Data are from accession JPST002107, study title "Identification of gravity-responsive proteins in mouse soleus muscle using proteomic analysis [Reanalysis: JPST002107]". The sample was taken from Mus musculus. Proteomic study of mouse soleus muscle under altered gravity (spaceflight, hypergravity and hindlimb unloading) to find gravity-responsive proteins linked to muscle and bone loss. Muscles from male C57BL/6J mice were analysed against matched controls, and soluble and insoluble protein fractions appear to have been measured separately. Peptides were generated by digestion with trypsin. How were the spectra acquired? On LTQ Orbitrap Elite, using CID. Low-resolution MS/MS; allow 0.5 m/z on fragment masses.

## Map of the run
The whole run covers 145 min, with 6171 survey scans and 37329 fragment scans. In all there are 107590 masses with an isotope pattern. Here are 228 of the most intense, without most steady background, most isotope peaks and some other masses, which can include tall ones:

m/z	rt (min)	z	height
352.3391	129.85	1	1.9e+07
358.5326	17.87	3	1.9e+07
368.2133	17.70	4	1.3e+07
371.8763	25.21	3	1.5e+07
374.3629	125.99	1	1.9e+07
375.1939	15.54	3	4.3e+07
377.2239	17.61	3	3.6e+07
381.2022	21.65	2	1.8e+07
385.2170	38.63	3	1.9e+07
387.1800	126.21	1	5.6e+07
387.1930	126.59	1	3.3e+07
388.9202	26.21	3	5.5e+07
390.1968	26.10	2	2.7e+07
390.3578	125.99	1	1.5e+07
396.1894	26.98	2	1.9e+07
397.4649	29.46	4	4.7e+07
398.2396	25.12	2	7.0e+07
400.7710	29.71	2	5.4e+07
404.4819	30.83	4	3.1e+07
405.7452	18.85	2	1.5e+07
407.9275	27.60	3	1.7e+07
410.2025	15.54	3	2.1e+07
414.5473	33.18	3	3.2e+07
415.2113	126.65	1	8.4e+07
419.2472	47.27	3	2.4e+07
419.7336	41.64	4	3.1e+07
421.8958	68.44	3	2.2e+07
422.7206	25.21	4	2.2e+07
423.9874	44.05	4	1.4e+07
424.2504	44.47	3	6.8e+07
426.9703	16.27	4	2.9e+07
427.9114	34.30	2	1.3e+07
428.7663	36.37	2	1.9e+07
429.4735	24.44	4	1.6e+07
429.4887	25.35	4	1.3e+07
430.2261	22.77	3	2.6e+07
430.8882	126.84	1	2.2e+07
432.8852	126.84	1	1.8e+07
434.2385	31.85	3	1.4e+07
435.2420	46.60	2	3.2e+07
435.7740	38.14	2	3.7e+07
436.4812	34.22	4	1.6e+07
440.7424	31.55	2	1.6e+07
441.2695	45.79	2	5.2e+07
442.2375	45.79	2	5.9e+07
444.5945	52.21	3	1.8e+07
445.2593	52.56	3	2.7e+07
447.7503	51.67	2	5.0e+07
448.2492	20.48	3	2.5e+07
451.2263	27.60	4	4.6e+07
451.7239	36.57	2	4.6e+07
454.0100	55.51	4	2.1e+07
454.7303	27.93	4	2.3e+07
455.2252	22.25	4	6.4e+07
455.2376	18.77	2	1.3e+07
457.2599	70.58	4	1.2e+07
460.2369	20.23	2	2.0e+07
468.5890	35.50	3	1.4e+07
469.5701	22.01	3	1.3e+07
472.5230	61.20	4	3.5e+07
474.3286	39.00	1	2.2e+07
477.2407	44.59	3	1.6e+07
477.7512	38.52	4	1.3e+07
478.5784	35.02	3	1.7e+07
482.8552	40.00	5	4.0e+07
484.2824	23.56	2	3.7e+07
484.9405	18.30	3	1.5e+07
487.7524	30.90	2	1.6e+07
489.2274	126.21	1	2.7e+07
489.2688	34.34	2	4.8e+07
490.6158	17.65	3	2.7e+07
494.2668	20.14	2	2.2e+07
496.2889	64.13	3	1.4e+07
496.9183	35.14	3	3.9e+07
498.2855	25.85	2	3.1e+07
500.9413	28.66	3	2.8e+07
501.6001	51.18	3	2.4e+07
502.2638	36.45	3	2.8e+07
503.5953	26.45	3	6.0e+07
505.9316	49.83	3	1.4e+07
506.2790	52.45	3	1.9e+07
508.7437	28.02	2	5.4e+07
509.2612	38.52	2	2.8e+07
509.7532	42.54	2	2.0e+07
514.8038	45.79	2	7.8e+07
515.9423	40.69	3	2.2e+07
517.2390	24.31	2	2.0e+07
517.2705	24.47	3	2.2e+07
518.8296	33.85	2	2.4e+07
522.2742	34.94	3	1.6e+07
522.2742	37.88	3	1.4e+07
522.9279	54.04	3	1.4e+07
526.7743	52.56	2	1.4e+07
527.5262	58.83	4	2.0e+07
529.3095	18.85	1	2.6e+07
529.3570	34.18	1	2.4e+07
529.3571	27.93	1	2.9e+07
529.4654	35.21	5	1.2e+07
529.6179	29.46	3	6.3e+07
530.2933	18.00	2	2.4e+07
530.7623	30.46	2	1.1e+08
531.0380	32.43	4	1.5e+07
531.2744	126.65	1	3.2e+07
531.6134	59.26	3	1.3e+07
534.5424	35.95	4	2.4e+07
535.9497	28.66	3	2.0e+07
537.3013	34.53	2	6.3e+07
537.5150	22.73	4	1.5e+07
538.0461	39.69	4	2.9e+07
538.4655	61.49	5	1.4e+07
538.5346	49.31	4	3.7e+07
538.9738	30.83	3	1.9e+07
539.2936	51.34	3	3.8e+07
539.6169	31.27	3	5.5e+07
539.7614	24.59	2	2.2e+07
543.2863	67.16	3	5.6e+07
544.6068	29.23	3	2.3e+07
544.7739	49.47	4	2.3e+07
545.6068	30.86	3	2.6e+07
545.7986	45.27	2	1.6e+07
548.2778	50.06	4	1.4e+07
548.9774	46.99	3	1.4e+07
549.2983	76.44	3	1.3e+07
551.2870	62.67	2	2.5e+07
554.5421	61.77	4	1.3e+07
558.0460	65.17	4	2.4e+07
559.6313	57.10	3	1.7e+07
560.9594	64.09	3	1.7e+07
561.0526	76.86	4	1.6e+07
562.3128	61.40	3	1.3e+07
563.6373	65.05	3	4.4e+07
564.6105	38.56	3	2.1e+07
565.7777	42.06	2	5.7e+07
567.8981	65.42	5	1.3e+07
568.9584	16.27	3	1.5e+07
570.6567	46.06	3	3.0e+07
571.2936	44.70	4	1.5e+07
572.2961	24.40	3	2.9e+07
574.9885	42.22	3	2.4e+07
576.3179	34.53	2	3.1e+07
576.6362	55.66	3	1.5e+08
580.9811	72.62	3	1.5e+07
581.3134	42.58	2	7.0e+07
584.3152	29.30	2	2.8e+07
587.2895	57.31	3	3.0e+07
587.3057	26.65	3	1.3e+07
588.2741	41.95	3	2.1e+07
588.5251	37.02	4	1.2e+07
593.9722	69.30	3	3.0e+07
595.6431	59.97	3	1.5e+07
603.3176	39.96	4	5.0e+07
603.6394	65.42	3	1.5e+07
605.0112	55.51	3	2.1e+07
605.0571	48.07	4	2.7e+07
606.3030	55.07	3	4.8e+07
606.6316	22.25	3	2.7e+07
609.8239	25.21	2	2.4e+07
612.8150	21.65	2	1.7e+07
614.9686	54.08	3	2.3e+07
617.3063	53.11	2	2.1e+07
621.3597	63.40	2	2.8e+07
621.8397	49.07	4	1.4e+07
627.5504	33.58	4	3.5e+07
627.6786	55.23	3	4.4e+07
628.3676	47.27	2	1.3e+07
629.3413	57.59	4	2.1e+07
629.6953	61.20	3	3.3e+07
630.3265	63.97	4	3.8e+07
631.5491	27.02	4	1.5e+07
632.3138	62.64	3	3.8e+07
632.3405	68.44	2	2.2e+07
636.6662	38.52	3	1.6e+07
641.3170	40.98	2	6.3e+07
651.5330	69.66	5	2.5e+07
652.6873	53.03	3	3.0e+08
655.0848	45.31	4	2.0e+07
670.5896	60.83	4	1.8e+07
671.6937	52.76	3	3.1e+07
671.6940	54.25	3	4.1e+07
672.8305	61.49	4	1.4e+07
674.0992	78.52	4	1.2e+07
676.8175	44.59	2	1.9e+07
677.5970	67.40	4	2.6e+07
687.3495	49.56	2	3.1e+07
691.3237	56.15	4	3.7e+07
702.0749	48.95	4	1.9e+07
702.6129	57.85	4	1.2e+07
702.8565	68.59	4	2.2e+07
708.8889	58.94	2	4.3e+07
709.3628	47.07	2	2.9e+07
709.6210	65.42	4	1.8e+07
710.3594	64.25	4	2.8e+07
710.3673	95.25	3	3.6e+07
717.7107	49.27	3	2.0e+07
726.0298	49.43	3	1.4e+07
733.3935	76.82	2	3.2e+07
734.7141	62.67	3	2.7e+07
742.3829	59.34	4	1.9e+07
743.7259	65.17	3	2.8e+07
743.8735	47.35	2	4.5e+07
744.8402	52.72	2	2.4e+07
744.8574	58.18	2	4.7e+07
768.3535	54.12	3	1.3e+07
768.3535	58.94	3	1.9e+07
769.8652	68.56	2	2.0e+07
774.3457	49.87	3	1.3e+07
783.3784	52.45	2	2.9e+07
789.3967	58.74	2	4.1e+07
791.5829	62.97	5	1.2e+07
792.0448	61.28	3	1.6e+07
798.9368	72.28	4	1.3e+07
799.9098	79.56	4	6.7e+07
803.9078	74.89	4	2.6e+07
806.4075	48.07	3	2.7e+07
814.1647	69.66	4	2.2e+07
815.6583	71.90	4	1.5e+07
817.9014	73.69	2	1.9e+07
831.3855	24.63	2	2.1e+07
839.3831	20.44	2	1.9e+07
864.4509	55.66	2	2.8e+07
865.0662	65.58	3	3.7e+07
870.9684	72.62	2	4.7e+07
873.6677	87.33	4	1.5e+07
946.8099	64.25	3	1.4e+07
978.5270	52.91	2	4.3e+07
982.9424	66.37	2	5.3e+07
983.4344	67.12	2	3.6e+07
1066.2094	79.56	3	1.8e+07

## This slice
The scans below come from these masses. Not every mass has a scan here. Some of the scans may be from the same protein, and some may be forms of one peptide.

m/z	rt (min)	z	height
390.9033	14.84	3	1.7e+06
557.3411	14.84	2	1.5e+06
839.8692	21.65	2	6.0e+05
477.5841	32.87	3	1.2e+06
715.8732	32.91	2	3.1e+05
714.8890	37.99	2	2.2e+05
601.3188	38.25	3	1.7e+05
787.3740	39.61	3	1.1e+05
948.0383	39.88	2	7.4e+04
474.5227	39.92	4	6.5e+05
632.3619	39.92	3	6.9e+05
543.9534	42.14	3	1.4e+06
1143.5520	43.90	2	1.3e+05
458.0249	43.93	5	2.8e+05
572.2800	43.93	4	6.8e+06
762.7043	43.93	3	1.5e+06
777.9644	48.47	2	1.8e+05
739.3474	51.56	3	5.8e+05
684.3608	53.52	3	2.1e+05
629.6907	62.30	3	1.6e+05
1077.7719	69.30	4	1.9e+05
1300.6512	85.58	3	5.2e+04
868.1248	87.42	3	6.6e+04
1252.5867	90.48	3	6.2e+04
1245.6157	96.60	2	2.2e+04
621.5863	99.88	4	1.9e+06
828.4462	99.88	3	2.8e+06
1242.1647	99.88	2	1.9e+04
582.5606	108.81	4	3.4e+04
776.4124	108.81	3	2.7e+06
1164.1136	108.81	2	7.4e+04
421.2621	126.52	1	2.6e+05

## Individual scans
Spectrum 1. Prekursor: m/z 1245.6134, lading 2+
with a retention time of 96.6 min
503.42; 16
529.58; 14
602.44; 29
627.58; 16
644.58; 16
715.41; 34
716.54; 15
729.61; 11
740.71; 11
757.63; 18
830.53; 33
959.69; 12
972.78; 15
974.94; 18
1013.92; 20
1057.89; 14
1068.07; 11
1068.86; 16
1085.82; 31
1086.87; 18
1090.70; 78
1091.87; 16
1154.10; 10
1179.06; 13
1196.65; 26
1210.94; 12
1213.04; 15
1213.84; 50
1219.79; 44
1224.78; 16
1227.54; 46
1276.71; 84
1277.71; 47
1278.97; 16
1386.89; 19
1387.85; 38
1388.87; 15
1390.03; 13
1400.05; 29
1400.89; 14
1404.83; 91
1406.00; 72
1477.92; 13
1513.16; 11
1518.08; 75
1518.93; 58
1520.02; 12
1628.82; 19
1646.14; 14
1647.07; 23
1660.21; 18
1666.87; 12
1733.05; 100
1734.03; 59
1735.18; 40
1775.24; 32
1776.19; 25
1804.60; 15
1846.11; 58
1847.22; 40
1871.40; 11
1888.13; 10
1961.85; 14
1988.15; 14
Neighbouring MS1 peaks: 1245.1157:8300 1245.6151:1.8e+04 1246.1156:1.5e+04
Peak assignments: {"y4+": 503.42, "y5+": 602.44, "b5-H2O+": 627.58, "y6+": 715.41, "y6+ M+1": 716.54, "b6-H2O+": 740.71, "y7+": 830.53, "y8+": 959.69, "b9-H2O+": 1068.86, "y9+": 1090.70, "y9+ M+1": 1091.87, "b10-H2O+": 1196.65, "y10+": 1219.79, "y11+": 1276.71, "y11+ M+1": 1277.71, "y12-H2O+": 1386.89, "y12+": 1404.83, "y12+ M+1": 1406.00, "y13+": 1518.08, "y13+ M+1": 1518.93, "y14+": 1646.14, "y15+": 1733.05, "y15+ M+1": 1734.03, "y16+": 1846.11, "y16+ M+1": 1847.22, "b17+": 1988.15}
Interpretation: K[Carboxymethyl]LETDISQIQGEMEDIVQEAR [doubtful]
Source protein: Myosin-2 (Myh2, G3UW82) (or a close relative), if the peptide is right

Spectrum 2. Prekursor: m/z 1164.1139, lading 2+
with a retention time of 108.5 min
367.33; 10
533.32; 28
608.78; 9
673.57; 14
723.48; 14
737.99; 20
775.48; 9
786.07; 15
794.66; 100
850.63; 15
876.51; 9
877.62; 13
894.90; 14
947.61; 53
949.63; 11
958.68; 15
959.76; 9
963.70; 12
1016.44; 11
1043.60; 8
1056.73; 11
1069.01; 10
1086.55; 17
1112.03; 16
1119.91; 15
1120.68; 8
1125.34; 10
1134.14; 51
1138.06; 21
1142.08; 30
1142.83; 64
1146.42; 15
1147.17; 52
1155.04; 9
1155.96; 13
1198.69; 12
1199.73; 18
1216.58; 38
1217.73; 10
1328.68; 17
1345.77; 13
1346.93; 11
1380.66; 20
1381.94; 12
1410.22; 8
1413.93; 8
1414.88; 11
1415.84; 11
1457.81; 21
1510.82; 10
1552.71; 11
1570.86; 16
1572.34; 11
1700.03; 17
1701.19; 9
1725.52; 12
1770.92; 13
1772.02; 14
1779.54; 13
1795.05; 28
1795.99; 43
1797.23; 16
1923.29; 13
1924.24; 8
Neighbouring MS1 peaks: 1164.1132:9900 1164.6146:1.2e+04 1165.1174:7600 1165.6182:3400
Peak assignments: {"y4+": 533.32, "y11++": 673.57, "b7-NH3+": 723.48, "y12++": 737.99, "y6+": 775.48, "y13++": 794.66, "y7+": 876.51, "y8+": 947.61, "y16++": 958.68, "y9-NH3+": 1086.55, "precursor-H2O++": 1155.04, "y10-H2O+": 1198.69, "y10-NH3+": 1199.73, "y10+": 1216.58, "y10+ M+1": 1217.73, "y11-NH3+": 1328.68, "y11+": 1345.77, "y11+ M+1": 1346.93, "b12+": 1380.66, "y12-NH3+": 1457.81, "b14+": 1552.71, "y13-NH3+": 1570.86, "y15-NH3+": 1770.92, "y15-NH3+ M+1": 1772.02, "b16+": 1795.05}
Interpretation: ANLLQAEIEELRATLEQTER [confident]
Source protein: Myosin-2 (Myh2, G3UW82) (or a close relative)

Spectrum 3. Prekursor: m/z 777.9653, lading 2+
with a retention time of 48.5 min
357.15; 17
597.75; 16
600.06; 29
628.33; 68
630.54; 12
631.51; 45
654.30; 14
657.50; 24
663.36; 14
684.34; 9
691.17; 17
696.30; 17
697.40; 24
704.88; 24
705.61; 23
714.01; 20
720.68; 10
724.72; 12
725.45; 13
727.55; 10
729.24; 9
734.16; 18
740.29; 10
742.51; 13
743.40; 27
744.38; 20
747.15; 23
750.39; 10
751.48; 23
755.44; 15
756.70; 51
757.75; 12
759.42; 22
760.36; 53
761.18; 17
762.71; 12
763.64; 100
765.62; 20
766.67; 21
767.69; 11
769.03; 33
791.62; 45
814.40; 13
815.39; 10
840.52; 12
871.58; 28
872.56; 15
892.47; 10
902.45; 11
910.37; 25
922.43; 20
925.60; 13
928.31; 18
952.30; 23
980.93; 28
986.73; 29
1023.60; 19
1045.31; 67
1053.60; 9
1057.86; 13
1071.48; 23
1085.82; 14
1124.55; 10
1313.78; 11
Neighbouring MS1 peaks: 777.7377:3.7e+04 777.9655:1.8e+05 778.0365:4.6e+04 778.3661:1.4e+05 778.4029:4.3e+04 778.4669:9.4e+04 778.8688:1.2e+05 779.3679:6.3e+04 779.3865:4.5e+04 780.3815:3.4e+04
Peak assignments: {"b3+": 357.15, "y10++": 600.06, "y5+": 630.54, "y11++": 657.50, "b6+": 684.34, "y6+": 743.40, "precursor-H2O++": 769.03, "y7+": 871.58, "y7+ M+1": 872.56, "b8+": 925.60, "y8+": 986.73, "b9+": 1053.60, "y9+": 1085.82, "b10+": 1124.55, "y11+": 1313.78}
Interpretation: LQDLVDKLQAK[Carbamidomethyl]VK [leaning]
Source protein: Myosin-2 (Myh2, G3UW82) (or a close relative), if the peptide is right

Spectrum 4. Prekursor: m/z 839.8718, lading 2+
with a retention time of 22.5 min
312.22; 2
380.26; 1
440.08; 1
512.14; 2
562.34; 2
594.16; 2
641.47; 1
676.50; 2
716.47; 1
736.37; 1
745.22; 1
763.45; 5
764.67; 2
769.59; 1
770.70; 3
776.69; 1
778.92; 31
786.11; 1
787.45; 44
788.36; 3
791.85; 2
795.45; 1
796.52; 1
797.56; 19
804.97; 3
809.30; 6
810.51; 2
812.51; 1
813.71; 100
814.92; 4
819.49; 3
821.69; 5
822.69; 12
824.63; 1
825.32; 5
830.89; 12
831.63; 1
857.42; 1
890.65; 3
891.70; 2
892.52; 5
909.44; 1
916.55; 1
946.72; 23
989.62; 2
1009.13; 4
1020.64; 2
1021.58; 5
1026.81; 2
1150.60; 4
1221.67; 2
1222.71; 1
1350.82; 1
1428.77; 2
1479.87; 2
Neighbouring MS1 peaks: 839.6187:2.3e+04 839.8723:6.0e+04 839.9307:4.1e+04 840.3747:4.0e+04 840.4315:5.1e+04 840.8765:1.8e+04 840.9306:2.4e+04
Peak assignments: {"b5-NH3+": 512.14, "y7+": 763.45, "b7+": 787.45, "b7+ M+1": 788.36, "precursor-H2O++": 830.89, "y8+": 892.52, "y9+": 1021.58, "y10+": 1150.60, "y11+": 1221.67, "y11+ M+1": 1222.71}
Interpretation: QAEEAEEQ[Deamidated]SNTNLSK [fairly confident]
Source protein: Myosin-2 (Myh2, G3UW82)

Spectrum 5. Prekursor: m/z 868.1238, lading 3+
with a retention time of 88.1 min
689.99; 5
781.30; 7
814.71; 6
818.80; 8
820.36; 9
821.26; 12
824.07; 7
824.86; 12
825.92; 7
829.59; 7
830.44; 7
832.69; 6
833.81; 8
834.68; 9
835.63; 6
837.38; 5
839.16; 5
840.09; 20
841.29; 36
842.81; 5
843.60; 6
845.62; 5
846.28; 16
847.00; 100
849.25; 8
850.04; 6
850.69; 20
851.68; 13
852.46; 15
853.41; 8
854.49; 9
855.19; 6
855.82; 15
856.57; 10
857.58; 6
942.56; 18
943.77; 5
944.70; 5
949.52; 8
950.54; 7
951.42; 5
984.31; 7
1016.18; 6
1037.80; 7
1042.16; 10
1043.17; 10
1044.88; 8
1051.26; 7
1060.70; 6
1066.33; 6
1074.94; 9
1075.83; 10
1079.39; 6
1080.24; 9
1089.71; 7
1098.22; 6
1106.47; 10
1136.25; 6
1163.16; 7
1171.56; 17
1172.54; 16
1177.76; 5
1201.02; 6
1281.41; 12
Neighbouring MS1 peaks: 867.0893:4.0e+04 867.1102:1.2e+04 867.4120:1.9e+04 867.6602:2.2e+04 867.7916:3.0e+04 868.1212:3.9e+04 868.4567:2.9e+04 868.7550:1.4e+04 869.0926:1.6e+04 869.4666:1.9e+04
Peak assignments: {"y14++": 820.36, "y18++": 1042.16, "y19++": 1106.47, "b19++": 1136.25, "b20++": 1171.56}
Interpretation: NM[Oxidation]EQTVKDLQLRLDEAEQLALK selected as M+1 [leaning]; NM[Oxidation]EQTVKDLQ[Deamidated]LRLDEAEQLALK [doubtful]
Source protein: Myosin-2 (Myh2, G3UW82)

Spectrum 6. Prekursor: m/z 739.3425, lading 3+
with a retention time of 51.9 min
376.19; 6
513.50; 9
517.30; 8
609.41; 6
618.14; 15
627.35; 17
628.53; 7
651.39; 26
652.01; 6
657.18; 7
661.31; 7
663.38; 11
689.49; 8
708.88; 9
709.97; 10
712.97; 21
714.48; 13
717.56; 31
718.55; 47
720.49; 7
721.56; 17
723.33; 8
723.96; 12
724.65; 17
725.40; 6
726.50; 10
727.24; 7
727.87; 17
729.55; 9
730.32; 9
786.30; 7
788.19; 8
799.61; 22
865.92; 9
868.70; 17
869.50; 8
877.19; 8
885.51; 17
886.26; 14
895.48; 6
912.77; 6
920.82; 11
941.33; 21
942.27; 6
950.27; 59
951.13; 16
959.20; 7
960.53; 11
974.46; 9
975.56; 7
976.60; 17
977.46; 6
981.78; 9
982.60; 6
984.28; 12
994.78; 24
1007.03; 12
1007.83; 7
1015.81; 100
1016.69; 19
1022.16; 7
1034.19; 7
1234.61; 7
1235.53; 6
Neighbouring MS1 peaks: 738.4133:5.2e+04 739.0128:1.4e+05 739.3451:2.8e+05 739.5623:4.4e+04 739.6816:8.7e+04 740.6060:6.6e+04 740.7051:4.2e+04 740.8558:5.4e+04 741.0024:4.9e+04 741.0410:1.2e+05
Peak assignments: {"y3+": 376.19, "y4+": 513.50, "b10++": 618.14, "y5+": 627.35, "y5+ M+1": 628.53, "y6-NH3+": 723.33, "y13++": 799.61, "y15++": 885.51, "b15++": 920.82, "y16++": 950.27, "y17++": 1015.81}
Interpretation: K[Carboxymethyl]MEGDLNEMEIQLNHSNR [leaning]
Source protein: Myosin-2 (Myh2, G3UW82) (or a close relative), if the peptide is right

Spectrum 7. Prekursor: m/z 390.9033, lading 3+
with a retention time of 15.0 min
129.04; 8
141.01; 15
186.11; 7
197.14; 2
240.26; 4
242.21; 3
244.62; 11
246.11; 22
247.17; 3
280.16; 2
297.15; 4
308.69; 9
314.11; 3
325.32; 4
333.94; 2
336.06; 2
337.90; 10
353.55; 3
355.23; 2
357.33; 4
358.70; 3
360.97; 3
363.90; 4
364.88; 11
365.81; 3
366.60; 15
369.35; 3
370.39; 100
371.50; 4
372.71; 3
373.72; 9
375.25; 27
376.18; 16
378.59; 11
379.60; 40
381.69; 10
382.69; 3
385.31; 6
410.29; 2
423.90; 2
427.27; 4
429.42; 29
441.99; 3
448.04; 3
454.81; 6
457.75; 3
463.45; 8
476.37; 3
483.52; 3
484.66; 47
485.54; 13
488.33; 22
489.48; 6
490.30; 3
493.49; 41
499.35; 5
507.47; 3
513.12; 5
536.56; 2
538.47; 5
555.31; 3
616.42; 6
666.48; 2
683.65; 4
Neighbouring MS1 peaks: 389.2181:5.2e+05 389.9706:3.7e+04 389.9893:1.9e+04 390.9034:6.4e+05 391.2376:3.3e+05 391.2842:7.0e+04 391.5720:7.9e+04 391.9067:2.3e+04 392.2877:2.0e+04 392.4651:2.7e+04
Peak assignments: {"y4++": 244.62, "y2+": 246.11, "y5++": 308.69, "b2+": 314.11, "y3+": 375.25, "b3+": 427.27, "y7++": 429.42, "y4+": 488.33, "y4+ M+1": 489.48, "y8++": 493.49, "b4+": 555.31, "y5+": 616.42}
Interpretation: K[Carbamidomethyl]QIQKLEAR [tentative]; [Carbamidomethyl]-KQIQKLEAR [doubtful]; [Carbamidomethyl]-KQLQKLEAR [doubtful]
Source protein: Myosin-2 (Myh2, G3UW82) (or a close relative)

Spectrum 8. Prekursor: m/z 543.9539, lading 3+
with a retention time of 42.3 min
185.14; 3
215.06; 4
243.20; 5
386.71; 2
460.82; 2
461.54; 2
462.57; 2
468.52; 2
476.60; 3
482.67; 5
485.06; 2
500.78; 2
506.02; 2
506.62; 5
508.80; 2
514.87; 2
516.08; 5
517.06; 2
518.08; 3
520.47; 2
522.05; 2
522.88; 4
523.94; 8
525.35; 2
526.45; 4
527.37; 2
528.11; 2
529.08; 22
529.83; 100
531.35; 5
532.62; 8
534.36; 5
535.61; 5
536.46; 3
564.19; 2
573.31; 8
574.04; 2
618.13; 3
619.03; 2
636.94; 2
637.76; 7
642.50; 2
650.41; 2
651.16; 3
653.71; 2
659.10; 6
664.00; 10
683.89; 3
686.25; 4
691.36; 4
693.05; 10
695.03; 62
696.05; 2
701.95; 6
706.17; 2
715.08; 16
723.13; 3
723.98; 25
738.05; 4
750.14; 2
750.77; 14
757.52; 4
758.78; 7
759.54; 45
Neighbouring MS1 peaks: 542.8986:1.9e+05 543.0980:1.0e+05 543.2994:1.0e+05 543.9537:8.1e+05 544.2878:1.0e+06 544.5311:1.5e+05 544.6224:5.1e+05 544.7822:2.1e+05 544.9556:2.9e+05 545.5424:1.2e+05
Peak assignments: {"b2+": 185.14, "y6++": 386.71, "y9++": 573.31}
Interpretation: IAEK[Carbamyl]DEEIDQLKR [doubtful]
Source protein: Myosin-2 (Myh2, G3UW82) (or a close relative), if the peptide is right

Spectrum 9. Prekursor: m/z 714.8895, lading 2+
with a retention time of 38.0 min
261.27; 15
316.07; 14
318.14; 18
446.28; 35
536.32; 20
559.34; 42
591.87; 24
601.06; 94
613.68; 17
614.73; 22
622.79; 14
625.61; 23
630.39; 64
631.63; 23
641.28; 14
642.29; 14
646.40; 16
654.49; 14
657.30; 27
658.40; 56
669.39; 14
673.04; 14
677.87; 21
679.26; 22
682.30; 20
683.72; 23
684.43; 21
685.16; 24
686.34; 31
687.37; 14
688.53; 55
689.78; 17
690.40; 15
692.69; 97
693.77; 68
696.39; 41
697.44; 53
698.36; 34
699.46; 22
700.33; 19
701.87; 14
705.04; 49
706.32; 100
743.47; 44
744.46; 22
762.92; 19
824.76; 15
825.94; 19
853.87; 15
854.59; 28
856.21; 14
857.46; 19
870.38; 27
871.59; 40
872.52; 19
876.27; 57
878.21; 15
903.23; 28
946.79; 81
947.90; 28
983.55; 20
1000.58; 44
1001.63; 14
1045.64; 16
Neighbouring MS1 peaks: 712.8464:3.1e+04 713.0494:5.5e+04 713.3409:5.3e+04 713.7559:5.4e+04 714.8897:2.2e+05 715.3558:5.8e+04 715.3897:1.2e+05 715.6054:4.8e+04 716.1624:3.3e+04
Peak assignments: {"y3+": 261.27, "y4+": 446.28, "y10++": 536.32, "y5+": 559.34, "y11++": 601.06, "y6+": 630.39, "y12++": 658.40, "b6+": 686.34, "b6+ M+1": 687.37, "y7+": 743.47, "y7+ M+1": 744.46, "b8+": 870.38, "y8+": 871.59, "y8+ M+1": 872.52, "b9+": 983.55, "y9+": 1000.58, "y9+ M+1": 1001.63}
Interpretation: LDEAEQLALK[Carbamidomethyl]GGK [doubtful]; LDEAEQIALK[Carbamidomethyl]GGK [doubtful]; LDEAEQLALKGGK[Carbamidomethyl] [doubtful]
Source protein: Myosin-2 (Myh2, G3UW82) (or a close relative), if the peptide is right

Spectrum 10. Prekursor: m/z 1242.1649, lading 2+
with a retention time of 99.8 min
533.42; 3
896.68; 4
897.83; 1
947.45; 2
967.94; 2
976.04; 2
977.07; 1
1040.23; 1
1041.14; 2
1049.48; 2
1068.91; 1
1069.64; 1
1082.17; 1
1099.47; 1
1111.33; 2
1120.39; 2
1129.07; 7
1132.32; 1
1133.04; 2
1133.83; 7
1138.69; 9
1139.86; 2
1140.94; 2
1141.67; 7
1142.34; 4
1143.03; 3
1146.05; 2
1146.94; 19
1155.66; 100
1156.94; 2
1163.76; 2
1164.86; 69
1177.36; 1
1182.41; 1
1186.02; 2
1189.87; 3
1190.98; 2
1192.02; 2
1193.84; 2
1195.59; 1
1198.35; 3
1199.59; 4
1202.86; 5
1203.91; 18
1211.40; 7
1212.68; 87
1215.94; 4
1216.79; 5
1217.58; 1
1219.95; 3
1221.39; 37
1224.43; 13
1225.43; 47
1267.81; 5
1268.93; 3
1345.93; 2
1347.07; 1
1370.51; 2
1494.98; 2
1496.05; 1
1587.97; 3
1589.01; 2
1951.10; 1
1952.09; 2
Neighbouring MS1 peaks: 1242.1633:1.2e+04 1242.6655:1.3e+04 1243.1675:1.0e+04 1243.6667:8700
Peak assignments: {"y4+": 533.42, "b8+": 896.68, "b8+ M+1": 897.83, "b10+": 1138.69, "b10+ M+1": 1139.86, "b20-NH3++": 1146.94, "y10+": 1216.79, "b11+": 1267.81, "b11+ M+1": 1268.93, "y13+": 1587.97, "y13+ M+1": 1589.01}
Interpretation: RANLLQAEIEELRATLEQTER [fairly confident]
Source protein: Myosin-2 (Myh2, G3UW82) (or a close relative)

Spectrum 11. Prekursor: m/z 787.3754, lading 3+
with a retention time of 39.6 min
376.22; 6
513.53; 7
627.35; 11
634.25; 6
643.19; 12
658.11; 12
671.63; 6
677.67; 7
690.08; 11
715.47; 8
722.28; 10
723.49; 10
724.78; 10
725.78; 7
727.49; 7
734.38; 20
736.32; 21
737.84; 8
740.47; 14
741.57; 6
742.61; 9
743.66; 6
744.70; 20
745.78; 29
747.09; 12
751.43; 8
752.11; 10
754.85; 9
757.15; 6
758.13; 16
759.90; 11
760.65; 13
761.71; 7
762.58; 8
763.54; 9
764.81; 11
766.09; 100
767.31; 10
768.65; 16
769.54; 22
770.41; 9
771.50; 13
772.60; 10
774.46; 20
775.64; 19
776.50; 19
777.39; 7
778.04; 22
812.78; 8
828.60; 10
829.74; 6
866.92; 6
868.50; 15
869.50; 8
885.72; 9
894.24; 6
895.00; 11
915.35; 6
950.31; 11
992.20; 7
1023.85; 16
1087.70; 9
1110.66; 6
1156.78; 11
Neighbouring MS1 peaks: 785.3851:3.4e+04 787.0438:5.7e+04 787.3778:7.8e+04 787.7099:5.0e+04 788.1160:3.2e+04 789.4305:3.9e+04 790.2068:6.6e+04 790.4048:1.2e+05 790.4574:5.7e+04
Peak assignments: {"y3+": 376.22, "y5+": 627.35, "y6-H2O+": 722.28, "b12-H2O++": 737.84, "y6+": 740.47, "y6+ M+1": 741.57, "b12++": 747.09, "y7+": 868.50, "y7+ M+1": 869.50, "y15++": 885.72, "y16++": 950.31, "y17++": 1023.85, "y18++": 1087.70, "y9+": 1110.66}
Interpretation: K[Carboxymethyl]KM[Oxidation]EGDLNEMEIQLNHSNR [tentative]; KK[Carboxymethyl]M[Oxidation]EGDLNEMEIQLNHSNR [doubtful]
Same sequence; the site is what is uncertain.
Source protein: Myosin-2 (Myh2, G3UW82) (or a close relative), if the peptide is right

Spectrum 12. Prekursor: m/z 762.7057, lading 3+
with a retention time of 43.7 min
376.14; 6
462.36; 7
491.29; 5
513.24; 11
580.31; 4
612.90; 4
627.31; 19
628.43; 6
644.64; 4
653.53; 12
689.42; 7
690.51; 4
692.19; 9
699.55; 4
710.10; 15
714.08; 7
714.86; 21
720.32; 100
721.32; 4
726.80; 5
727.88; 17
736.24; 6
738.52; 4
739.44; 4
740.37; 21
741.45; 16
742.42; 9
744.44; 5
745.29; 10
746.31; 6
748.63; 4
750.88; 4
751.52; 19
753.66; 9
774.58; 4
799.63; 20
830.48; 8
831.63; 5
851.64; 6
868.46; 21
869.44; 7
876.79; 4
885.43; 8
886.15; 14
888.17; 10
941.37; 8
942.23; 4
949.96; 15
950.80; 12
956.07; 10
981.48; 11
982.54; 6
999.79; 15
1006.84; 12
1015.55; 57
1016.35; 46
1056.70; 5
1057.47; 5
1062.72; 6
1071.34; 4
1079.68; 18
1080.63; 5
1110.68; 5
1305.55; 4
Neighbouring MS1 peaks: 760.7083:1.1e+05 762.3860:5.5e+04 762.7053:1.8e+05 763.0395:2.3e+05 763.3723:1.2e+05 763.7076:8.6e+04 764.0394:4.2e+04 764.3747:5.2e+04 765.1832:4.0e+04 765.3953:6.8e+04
Peak assignments: {"y3+": 376.14, "y8++": 491.29, "y4+": 513.24, "y5+": 627.31, "y5+ M+1": 628.43, "b11++": 653.53, "b6+": 689.42, "b6+ M+1": 690.51, "b12++": 710.10, "y18+++": 720.32, "y6+": 740.37, "y13++": 799.63, "b14++": 830.48, "y7+": 868.46, "y7+ M+1": 869.44, "y15++": 885.43, "y16++": 949.96, "b16++": 956.07, "y8+": 981.48, "y8+ M+1": 982.54, "b17++": 999.79, "y17++": 1015.55, "b18++": 1056.70, "y18++": 1079.68, "y9+": 1110.68, "b11+": 1305.55}
Interpretation: KKMEGDLNEMEIQLNHSNR [confident]
Source protein: Myosin-2 (Myh2, G3UW82) (or a close relative)

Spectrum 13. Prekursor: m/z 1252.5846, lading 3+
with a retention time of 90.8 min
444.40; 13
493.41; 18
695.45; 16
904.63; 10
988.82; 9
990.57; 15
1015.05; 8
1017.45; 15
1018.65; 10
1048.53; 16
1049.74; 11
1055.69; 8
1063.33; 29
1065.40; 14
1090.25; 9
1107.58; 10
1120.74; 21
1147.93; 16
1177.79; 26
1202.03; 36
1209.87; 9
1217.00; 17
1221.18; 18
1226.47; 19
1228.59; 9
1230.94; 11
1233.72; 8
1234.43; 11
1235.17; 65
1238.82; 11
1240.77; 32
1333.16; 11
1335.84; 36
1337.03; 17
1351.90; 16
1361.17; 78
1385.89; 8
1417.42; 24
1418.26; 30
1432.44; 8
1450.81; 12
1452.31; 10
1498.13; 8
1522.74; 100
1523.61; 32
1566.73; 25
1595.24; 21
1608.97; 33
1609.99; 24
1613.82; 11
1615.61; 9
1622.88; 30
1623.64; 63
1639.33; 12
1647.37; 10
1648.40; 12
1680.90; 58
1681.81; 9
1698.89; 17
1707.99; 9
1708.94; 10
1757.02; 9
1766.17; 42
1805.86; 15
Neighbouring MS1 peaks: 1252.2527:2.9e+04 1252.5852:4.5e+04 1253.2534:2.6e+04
Peak assignments: {"y4+": 444.40, "b5-H2O+": 493.41, "b8-NH3+": 695.45, "b10-H2O+": 904.63, "b20-H2O++": 1065.40, "y20++ or y32+++": 1177.79, "b23-H2O++": 1202.03, "b13-NH3+": 1238.82, "y23++": 1361.17, "b14-NH3+": 1385.89, "b15-H2O+": 1498.13, "y26++": 1522.74, "y29++": 1623.64, "y30++": 1680.90, "y32++": 1766.17}
Interpretation: QPAVDGGSPILGYFIDKC[Carbamidomethyl]EVGTDTWSQC[Carbamidomethyl]N[Deamidated]DTPVK [doubtful]; QPAVDGGSPILGYFIDKC[Carbamidomethyl]EVGTDTWSQ[Deamidated]C[Carbamidomethyl]NDTPVK [doubtful]
Same sequence; the site is what is uncertain.
Source protein: Myomesin-1 (Myom1, Q62234), if the peptide is right

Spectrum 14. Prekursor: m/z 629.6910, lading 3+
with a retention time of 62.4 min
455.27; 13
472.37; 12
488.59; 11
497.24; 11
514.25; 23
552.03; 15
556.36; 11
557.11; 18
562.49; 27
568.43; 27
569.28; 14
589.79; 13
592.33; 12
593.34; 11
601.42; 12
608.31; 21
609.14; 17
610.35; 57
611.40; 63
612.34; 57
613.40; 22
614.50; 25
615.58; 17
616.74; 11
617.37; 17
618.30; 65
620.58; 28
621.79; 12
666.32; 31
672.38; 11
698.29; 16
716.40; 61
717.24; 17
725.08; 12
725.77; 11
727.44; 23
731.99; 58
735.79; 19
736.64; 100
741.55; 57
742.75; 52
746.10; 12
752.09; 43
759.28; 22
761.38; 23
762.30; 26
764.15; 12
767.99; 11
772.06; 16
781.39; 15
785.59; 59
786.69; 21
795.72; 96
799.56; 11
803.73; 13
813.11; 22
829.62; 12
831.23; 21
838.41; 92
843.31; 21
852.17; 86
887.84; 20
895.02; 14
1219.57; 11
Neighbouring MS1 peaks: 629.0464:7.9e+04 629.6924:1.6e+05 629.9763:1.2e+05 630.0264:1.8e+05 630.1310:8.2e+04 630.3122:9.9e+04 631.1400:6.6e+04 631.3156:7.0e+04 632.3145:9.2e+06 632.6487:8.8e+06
Peak assignments: {"y10++": 552.03, "y11++": 608.31, "y12++": 666.32, "b7+": 672.38, "y13++": 716.40, "y14++": 752.09, "b15++": 772.06, "b8+": 785.59, "b8+ M+1": 786.69, "y15++": 795.72, "y16++": 852.17, "y17++": 887.84}
Interpretation: IALSATDLKIQSTAEGIR [confident]
Source protein: Myomesin-1 (Myom1, Q62234)

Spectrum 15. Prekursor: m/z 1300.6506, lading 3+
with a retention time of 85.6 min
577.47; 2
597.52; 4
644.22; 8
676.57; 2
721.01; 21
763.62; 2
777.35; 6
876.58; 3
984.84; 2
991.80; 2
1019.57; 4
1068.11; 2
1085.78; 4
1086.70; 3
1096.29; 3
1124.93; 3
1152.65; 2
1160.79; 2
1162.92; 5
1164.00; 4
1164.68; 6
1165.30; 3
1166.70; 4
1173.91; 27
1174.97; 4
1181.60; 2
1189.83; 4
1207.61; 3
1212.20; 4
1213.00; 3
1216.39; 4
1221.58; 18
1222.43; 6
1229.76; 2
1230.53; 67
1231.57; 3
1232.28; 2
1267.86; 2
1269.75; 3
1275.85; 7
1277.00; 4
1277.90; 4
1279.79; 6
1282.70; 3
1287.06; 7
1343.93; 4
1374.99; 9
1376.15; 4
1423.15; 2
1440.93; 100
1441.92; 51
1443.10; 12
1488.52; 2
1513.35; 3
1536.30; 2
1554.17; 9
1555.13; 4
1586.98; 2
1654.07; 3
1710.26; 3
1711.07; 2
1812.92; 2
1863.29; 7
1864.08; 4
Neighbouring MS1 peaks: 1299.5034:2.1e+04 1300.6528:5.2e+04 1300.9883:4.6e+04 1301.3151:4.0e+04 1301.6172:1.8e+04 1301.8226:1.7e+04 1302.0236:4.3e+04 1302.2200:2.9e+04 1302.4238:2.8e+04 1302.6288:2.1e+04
Peak assignments: {"y12++": 644.22, "y6+": 676.57, "y14++": 721.01, "y9+": 991.80, "b20++": 1096.29, "b21++": 1124.93, "b22-H2O++": 1165.30, "y11+": 1189.83, "b23++": 1230.53, "y13+": 1343.93, "y14+": 1440.93, "y14+ M+1": 1441.92, "y15+": 1554.17, "y15+ M+1": 1555.13, "y17+": 1710.26}
Interpretation: SHPSAPWTGQ[Deamidated]IIVTEEEPTEGVIPGPPTDLSVTEATR [doubtful]; SHPSAPWTGQIIVTEEEPTEGVIPGPPTDLSVTEATR selected as M+1 [doubtful]
The 1 Da shift has two readings: isotope or deamidation.
Source protein: Myomesin-1 (Myom1, Q62234), if the peptide is right

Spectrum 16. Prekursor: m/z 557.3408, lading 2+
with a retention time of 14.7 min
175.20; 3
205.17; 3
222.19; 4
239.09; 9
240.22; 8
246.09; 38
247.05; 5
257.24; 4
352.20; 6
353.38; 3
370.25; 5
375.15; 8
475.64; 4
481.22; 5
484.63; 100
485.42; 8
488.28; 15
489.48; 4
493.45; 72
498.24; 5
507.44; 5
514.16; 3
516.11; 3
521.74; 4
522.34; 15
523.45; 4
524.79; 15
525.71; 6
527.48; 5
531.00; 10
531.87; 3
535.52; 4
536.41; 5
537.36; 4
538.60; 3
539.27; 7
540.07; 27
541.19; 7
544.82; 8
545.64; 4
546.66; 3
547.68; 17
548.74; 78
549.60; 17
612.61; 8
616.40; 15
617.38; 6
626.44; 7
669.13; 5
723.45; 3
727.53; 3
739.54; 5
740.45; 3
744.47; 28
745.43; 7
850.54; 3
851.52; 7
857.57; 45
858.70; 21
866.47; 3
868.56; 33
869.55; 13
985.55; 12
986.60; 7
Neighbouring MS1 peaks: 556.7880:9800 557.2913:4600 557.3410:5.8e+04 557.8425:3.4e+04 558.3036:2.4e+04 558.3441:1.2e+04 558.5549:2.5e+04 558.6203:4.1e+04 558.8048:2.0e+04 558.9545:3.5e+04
Peak assignments: {"y1+": 175.20, "b2-H2O+": 239.09, "y2+": 246.09, "b2+": 257.24, "b3-H2O+": 352.20, "b3+": 370.25, "y3+": 375.15, "b4-NH3+": 481.22, "y4+": 488.28, "y4+ M+1": 489.48, "y8++": 493.45, "b4+": 498.24, "precursor-H2O++": 548.74, "y5+": 616.40, "y5+ M+1": 617.38, "b5+": 626.44, "b6+": 739.54, "y6+": 744.47, "y6+ M+1": 745.43, "b7-H2O+": 850.54, "b7-NH3+": 851.52, "y7+": 857.57, "y7+ M+1": 858.70, "b7+": 868.56, "b7+ M+1": 869.55, "y8+": 985.55, "y8+ M+1": 986.60}
Interpretation: KQIQKLEAR [tentative]; KQLQKLEAR [tentative]
The sequence fits with Ile and with Leu.
Source protein: Myosin-2 (Myh2, G3UW82) (or a close relative)

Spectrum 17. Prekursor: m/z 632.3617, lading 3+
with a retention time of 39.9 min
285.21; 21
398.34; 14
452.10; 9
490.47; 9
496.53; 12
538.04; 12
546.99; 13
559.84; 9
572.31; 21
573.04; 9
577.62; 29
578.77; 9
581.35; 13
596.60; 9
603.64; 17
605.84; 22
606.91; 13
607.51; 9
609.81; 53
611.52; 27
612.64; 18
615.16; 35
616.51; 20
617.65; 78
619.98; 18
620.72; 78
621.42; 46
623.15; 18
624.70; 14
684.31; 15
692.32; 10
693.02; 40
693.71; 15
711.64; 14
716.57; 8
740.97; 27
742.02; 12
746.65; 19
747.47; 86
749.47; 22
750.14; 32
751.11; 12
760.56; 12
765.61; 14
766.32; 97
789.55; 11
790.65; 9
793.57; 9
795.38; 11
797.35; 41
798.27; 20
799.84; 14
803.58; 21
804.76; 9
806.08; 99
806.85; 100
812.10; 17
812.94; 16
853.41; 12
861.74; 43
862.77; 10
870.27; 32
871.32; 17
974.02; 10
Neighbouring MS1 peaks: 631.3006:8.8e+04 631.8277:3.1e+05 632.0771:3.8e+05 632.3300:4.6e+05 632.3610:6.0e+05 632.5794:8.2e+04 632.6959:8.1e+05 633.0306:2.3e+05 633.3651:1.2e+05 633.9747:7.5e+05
Peak assignments: {"b2+": 285.21, "b3+": 398.34, "y4+": 490.47, "b8++": 496.53, "b9++": 546.99, "y11++": 624.70, "y12++": 693.02, "y6+": 716.57, "b6+ or y13++": 749.47, "b13++": 760.56, "y7+": 803.58, "y7+ M+1": 804.76, "y14++": 806.08, "y15++": 870.27}
Interpretation: [Carbamidomethyl]-VQLLHTQNTSLINTKK [fairly confident]
Source protein: Myosin-2 (Myh2, G3UW82) (or a close relative)

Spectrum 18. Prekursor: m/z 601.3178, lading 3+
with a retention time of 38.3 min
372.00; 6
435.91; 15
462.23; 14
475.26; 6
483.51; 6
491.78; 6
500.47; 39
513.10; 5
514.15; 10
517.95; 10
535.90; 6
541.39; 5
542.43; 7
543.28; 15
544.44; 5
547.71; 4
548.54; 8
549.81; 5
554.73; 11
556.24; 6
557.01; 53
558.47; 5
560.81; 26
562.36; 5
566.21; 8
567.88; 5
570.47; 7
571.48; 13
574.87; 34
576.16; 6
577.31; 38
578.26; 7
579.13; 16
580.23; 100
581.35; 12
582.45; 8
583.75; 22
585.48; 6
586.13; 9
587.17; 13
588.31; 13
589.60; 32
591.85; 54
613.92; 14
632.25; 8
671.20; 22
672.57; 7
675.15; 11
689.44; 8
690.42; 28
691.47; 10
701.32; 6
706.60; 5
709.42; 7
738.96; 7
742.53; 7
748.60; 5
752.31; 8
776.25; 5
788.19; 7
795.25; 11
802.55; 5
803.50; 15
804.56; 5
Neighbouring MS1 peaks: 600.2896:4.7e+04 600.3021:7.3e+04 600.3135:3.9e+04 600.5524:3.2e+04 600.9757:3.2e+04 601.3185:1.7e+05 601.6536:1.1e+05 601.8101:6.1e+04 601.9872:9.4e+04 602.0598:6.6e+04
Peak assignments: {"b7++": 435.91, "y4+": 462.23, "b8++": 500.47, "b4+": 542.43, "b9++": 557.01, "y5+": 577.31, "y5+ M+1": 578.26, "b11++": 671.20, "y6+": 690.42, "y6+ M+1": 691.47, "y7+": 803.50, "y7+ M+1": 804.56}
Interpretation: [Carbamidomethyl]-SRKIAEQELLDASER [doubtful]; SRK[Carbamidomethyl]IAEQELLDASER [doubtful]; SRKIAE[Carbamidomethyl]QELLDASER [doubtful]
Same sequence; the site is what is uncertain.
Source protein: Myosin-2 (Myh2, G3UW82) (or a close relative), if the peptide is right

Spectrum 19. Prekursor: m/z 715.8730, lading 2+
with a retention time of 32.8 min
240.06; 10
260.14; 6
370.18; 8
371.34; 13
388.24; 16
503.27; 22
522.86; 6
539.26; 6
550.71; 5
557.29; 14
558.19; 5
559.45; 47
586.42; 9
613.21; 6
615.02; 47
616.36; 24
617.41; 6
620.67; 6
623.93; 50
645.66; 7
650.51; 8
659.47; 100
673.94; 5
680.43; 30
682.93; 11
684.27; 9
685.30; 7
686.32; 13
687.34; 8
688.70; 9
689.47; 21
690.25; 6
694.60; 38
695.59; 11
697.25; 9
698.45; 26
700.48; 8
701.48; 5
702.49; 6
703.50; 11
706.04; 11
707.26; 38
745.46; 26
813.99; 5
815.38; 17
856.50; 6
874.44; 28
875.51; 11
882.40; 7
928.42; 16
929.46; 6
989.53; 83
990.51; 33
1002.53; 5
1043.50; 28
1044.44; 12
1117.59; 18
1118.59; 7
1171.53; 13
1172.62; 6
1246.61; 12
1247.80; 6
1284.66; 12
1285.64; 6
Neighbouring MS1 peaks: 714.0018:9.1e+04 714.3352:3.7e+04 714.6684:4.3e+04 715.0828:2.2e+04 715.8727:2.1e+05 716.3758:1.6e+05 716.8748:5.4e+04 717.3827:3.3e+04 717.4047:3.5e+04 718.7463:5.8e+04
Peak assignments: {"y2+": 260.14, "y3-H2O+": 370.18, "y3+": 388.24, "y4+": 503.27, "b5-H2O+": 539.26, "b5+": 557.29, "b5+ M+1": 558.19, "y9++": 559.45, "b10++": 586.42, "y10-H2O++": 615.02, "y5+": 616.36, "y5+ M+1": 617.41, "y10++": 623.93, "y11++": 659.47, "b6+": 686.32, "precursor-H2O++": 707.26, "y6+": 745.46, "b7+": 815.38, "y7-H2O+": 856.50, "y7+": 874.44, "y7+ M+1": 875.51, "b8+": 928.42, "b8+ M+1": 929.46, "y8+": 989.53, "y8+ M+1": 990.51, "b9+": 1043.50, "b9+ M+1": 1044.44, "y9+": 1117.59, "y9+ M+1": 1118.59, "b10+": 1171.53, "b10+ M+1": 1172.62, "y10+": 1246.61, "y10+ M+1": 1247.80, "b11+": 1284.66, "b11+ M+1": 1285.64}
Interpretation: IAEKDEEIDQLK [confident]
Source protein: Myosin-2 (Myh2, G3UW82) (or a close relative)

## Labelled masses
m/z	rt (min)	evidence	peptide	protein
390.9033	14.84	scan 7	K[Carbamidomethyl]QIQKLEAR (site uncertain)	Myh2 (or a close relative)
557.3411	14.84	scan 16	KQIQKLEAR (I or L uncertain)	Myh2 (or a close relative)
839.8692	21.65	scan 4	QAEEAEEQ[Deamidated]SNTNLSK	Myh2
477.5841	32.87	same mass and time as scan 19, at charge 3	IAEKDEEIDQLK	Myh2 (or a close relative)
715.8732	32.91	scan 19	IAEKDEEIDQLK	Myh2 (or a close relative)
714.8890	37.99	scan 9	LDEAEQLALK[Carbamidomethyl]GGK (only a guess)	Myh2 (or a close relative), if the peptide is right
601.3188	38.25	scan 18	[Carbamidomethyl]-SRKIAEQELLDASER (only a guess)	Myh2 (or a close relative), if the peptide is right
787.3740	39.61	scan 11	K[Carboxymethyl]KM[Oxidation]EGDLNEMEIQLNHSNR (only a guess)	Myh2 (or a close relative), if the peptide is right
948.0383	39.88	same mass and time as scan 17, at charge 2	[Carbamidomethyl]-VQLLHTQNTSLINTKK	Myh2 (or a close relative)
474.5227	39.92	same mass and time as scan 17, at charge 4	[Carbamidomethyl]-VQLLHTQNTSLINTKK	Myh2 (or a close relative)
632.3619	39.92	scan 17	[Carbamidomethyl]-VQLLHTQNTSLINTKK	Myh2 (or a close relative)
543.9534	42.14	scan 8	IAEK[Carbamyl]DEEIDQLKR (only a guess)	Myh2 (or a close relative), if the peptide is right
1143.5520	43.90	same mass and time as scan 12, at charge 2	KKMEGDLNEMEIQLNHSNR	Myh2 (or a close relative)
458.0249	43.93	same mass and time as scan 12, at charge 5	KKMEGDLNEMEIQLNHSNR	Myh2 (or a close relative)
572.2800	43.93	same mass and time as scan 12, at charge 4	KKMEGDLNEMEIQLNHSNR	Myh2 (or a close relative)
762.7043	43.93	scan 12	KKMEGDLNEMEIQLNHSNR	Myh2 (or a close relative)
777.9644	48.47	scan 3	LQDLVDKLQAK[Carbamidomethyl]VK (uncertain)	Myh2 (or a close relative), if the peptide is right
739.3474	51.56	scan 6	K[Carboxymethyl]MEGDLNEMEIQLNHSNR (uncertain)	Myh2 (or a close relative), if the peptide is right
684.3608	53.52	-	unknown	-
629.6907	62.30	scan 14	IALSATDLKIQSTAEGIR	Myom1
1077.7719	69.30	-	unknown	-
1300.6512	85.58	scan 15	SHPSAPWTGQ[Deamidated]IIVTEEEPTEGVIPGPPTDLSVTEATR (only a guess)	Myom1, if the peptide is right
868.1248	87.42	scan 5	NM[Oxidation]EQTVKDLQLRLDEAEQLALK selected as M+1 (modification uncertain)	Myh2
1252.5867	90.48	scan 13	QPAVDGGSPILGYFIDKC[Carbamidomethyl]EVGTDTWSQC[Carbamidomethyl]N[Deamidated]DTPVK (only a guess)	Myom1, if the peptide is right
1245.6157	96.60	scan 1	K[Carboxymethyl]LETDISQIQGEMEDIVQEAR (only a guess)	Myh2 (or a close relative), if the peptide is right
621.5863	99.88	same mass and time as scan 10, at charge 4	RANLLQAEIEELRATLEQTER	Myh2 (or a close relative)
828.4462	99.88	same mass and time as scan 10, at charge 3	RANLLQAEIEELRATLEQTER	Myh2 (or a close relative)
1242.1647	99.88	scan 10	RANLLQAEIEELRATLEQTER	Myh2 (or a close relative)
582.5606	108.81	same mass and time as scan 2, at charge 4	ANLLQAEIEELRATLEQTER	Myh2 (or a close relative)
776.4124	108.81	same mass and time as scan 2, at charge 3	ANLLQAEIEELRATLEQTER	Myh2 (or a close relative)
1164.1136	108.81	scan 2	ANLLQAEIEELRATLEQTER	Myh2 (or a close relative)
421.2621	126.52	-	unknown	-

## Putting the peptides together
- Scans 2, 4, 5, 7, 10, 12, 16, 17 and 19: 8 peptides of Myosin-2 (Myh2, G3UW82). These scans cover residues 1583-1594, 1623-1641, 1684-1704, 1720-1735, 1792-1813, 1817-1825 and 1888-1902 of its 1942 residues. 6 of the peptides could also come from a close relative. Scans 1, 3, 6, 8, 9, 11 and 18 may belong here too.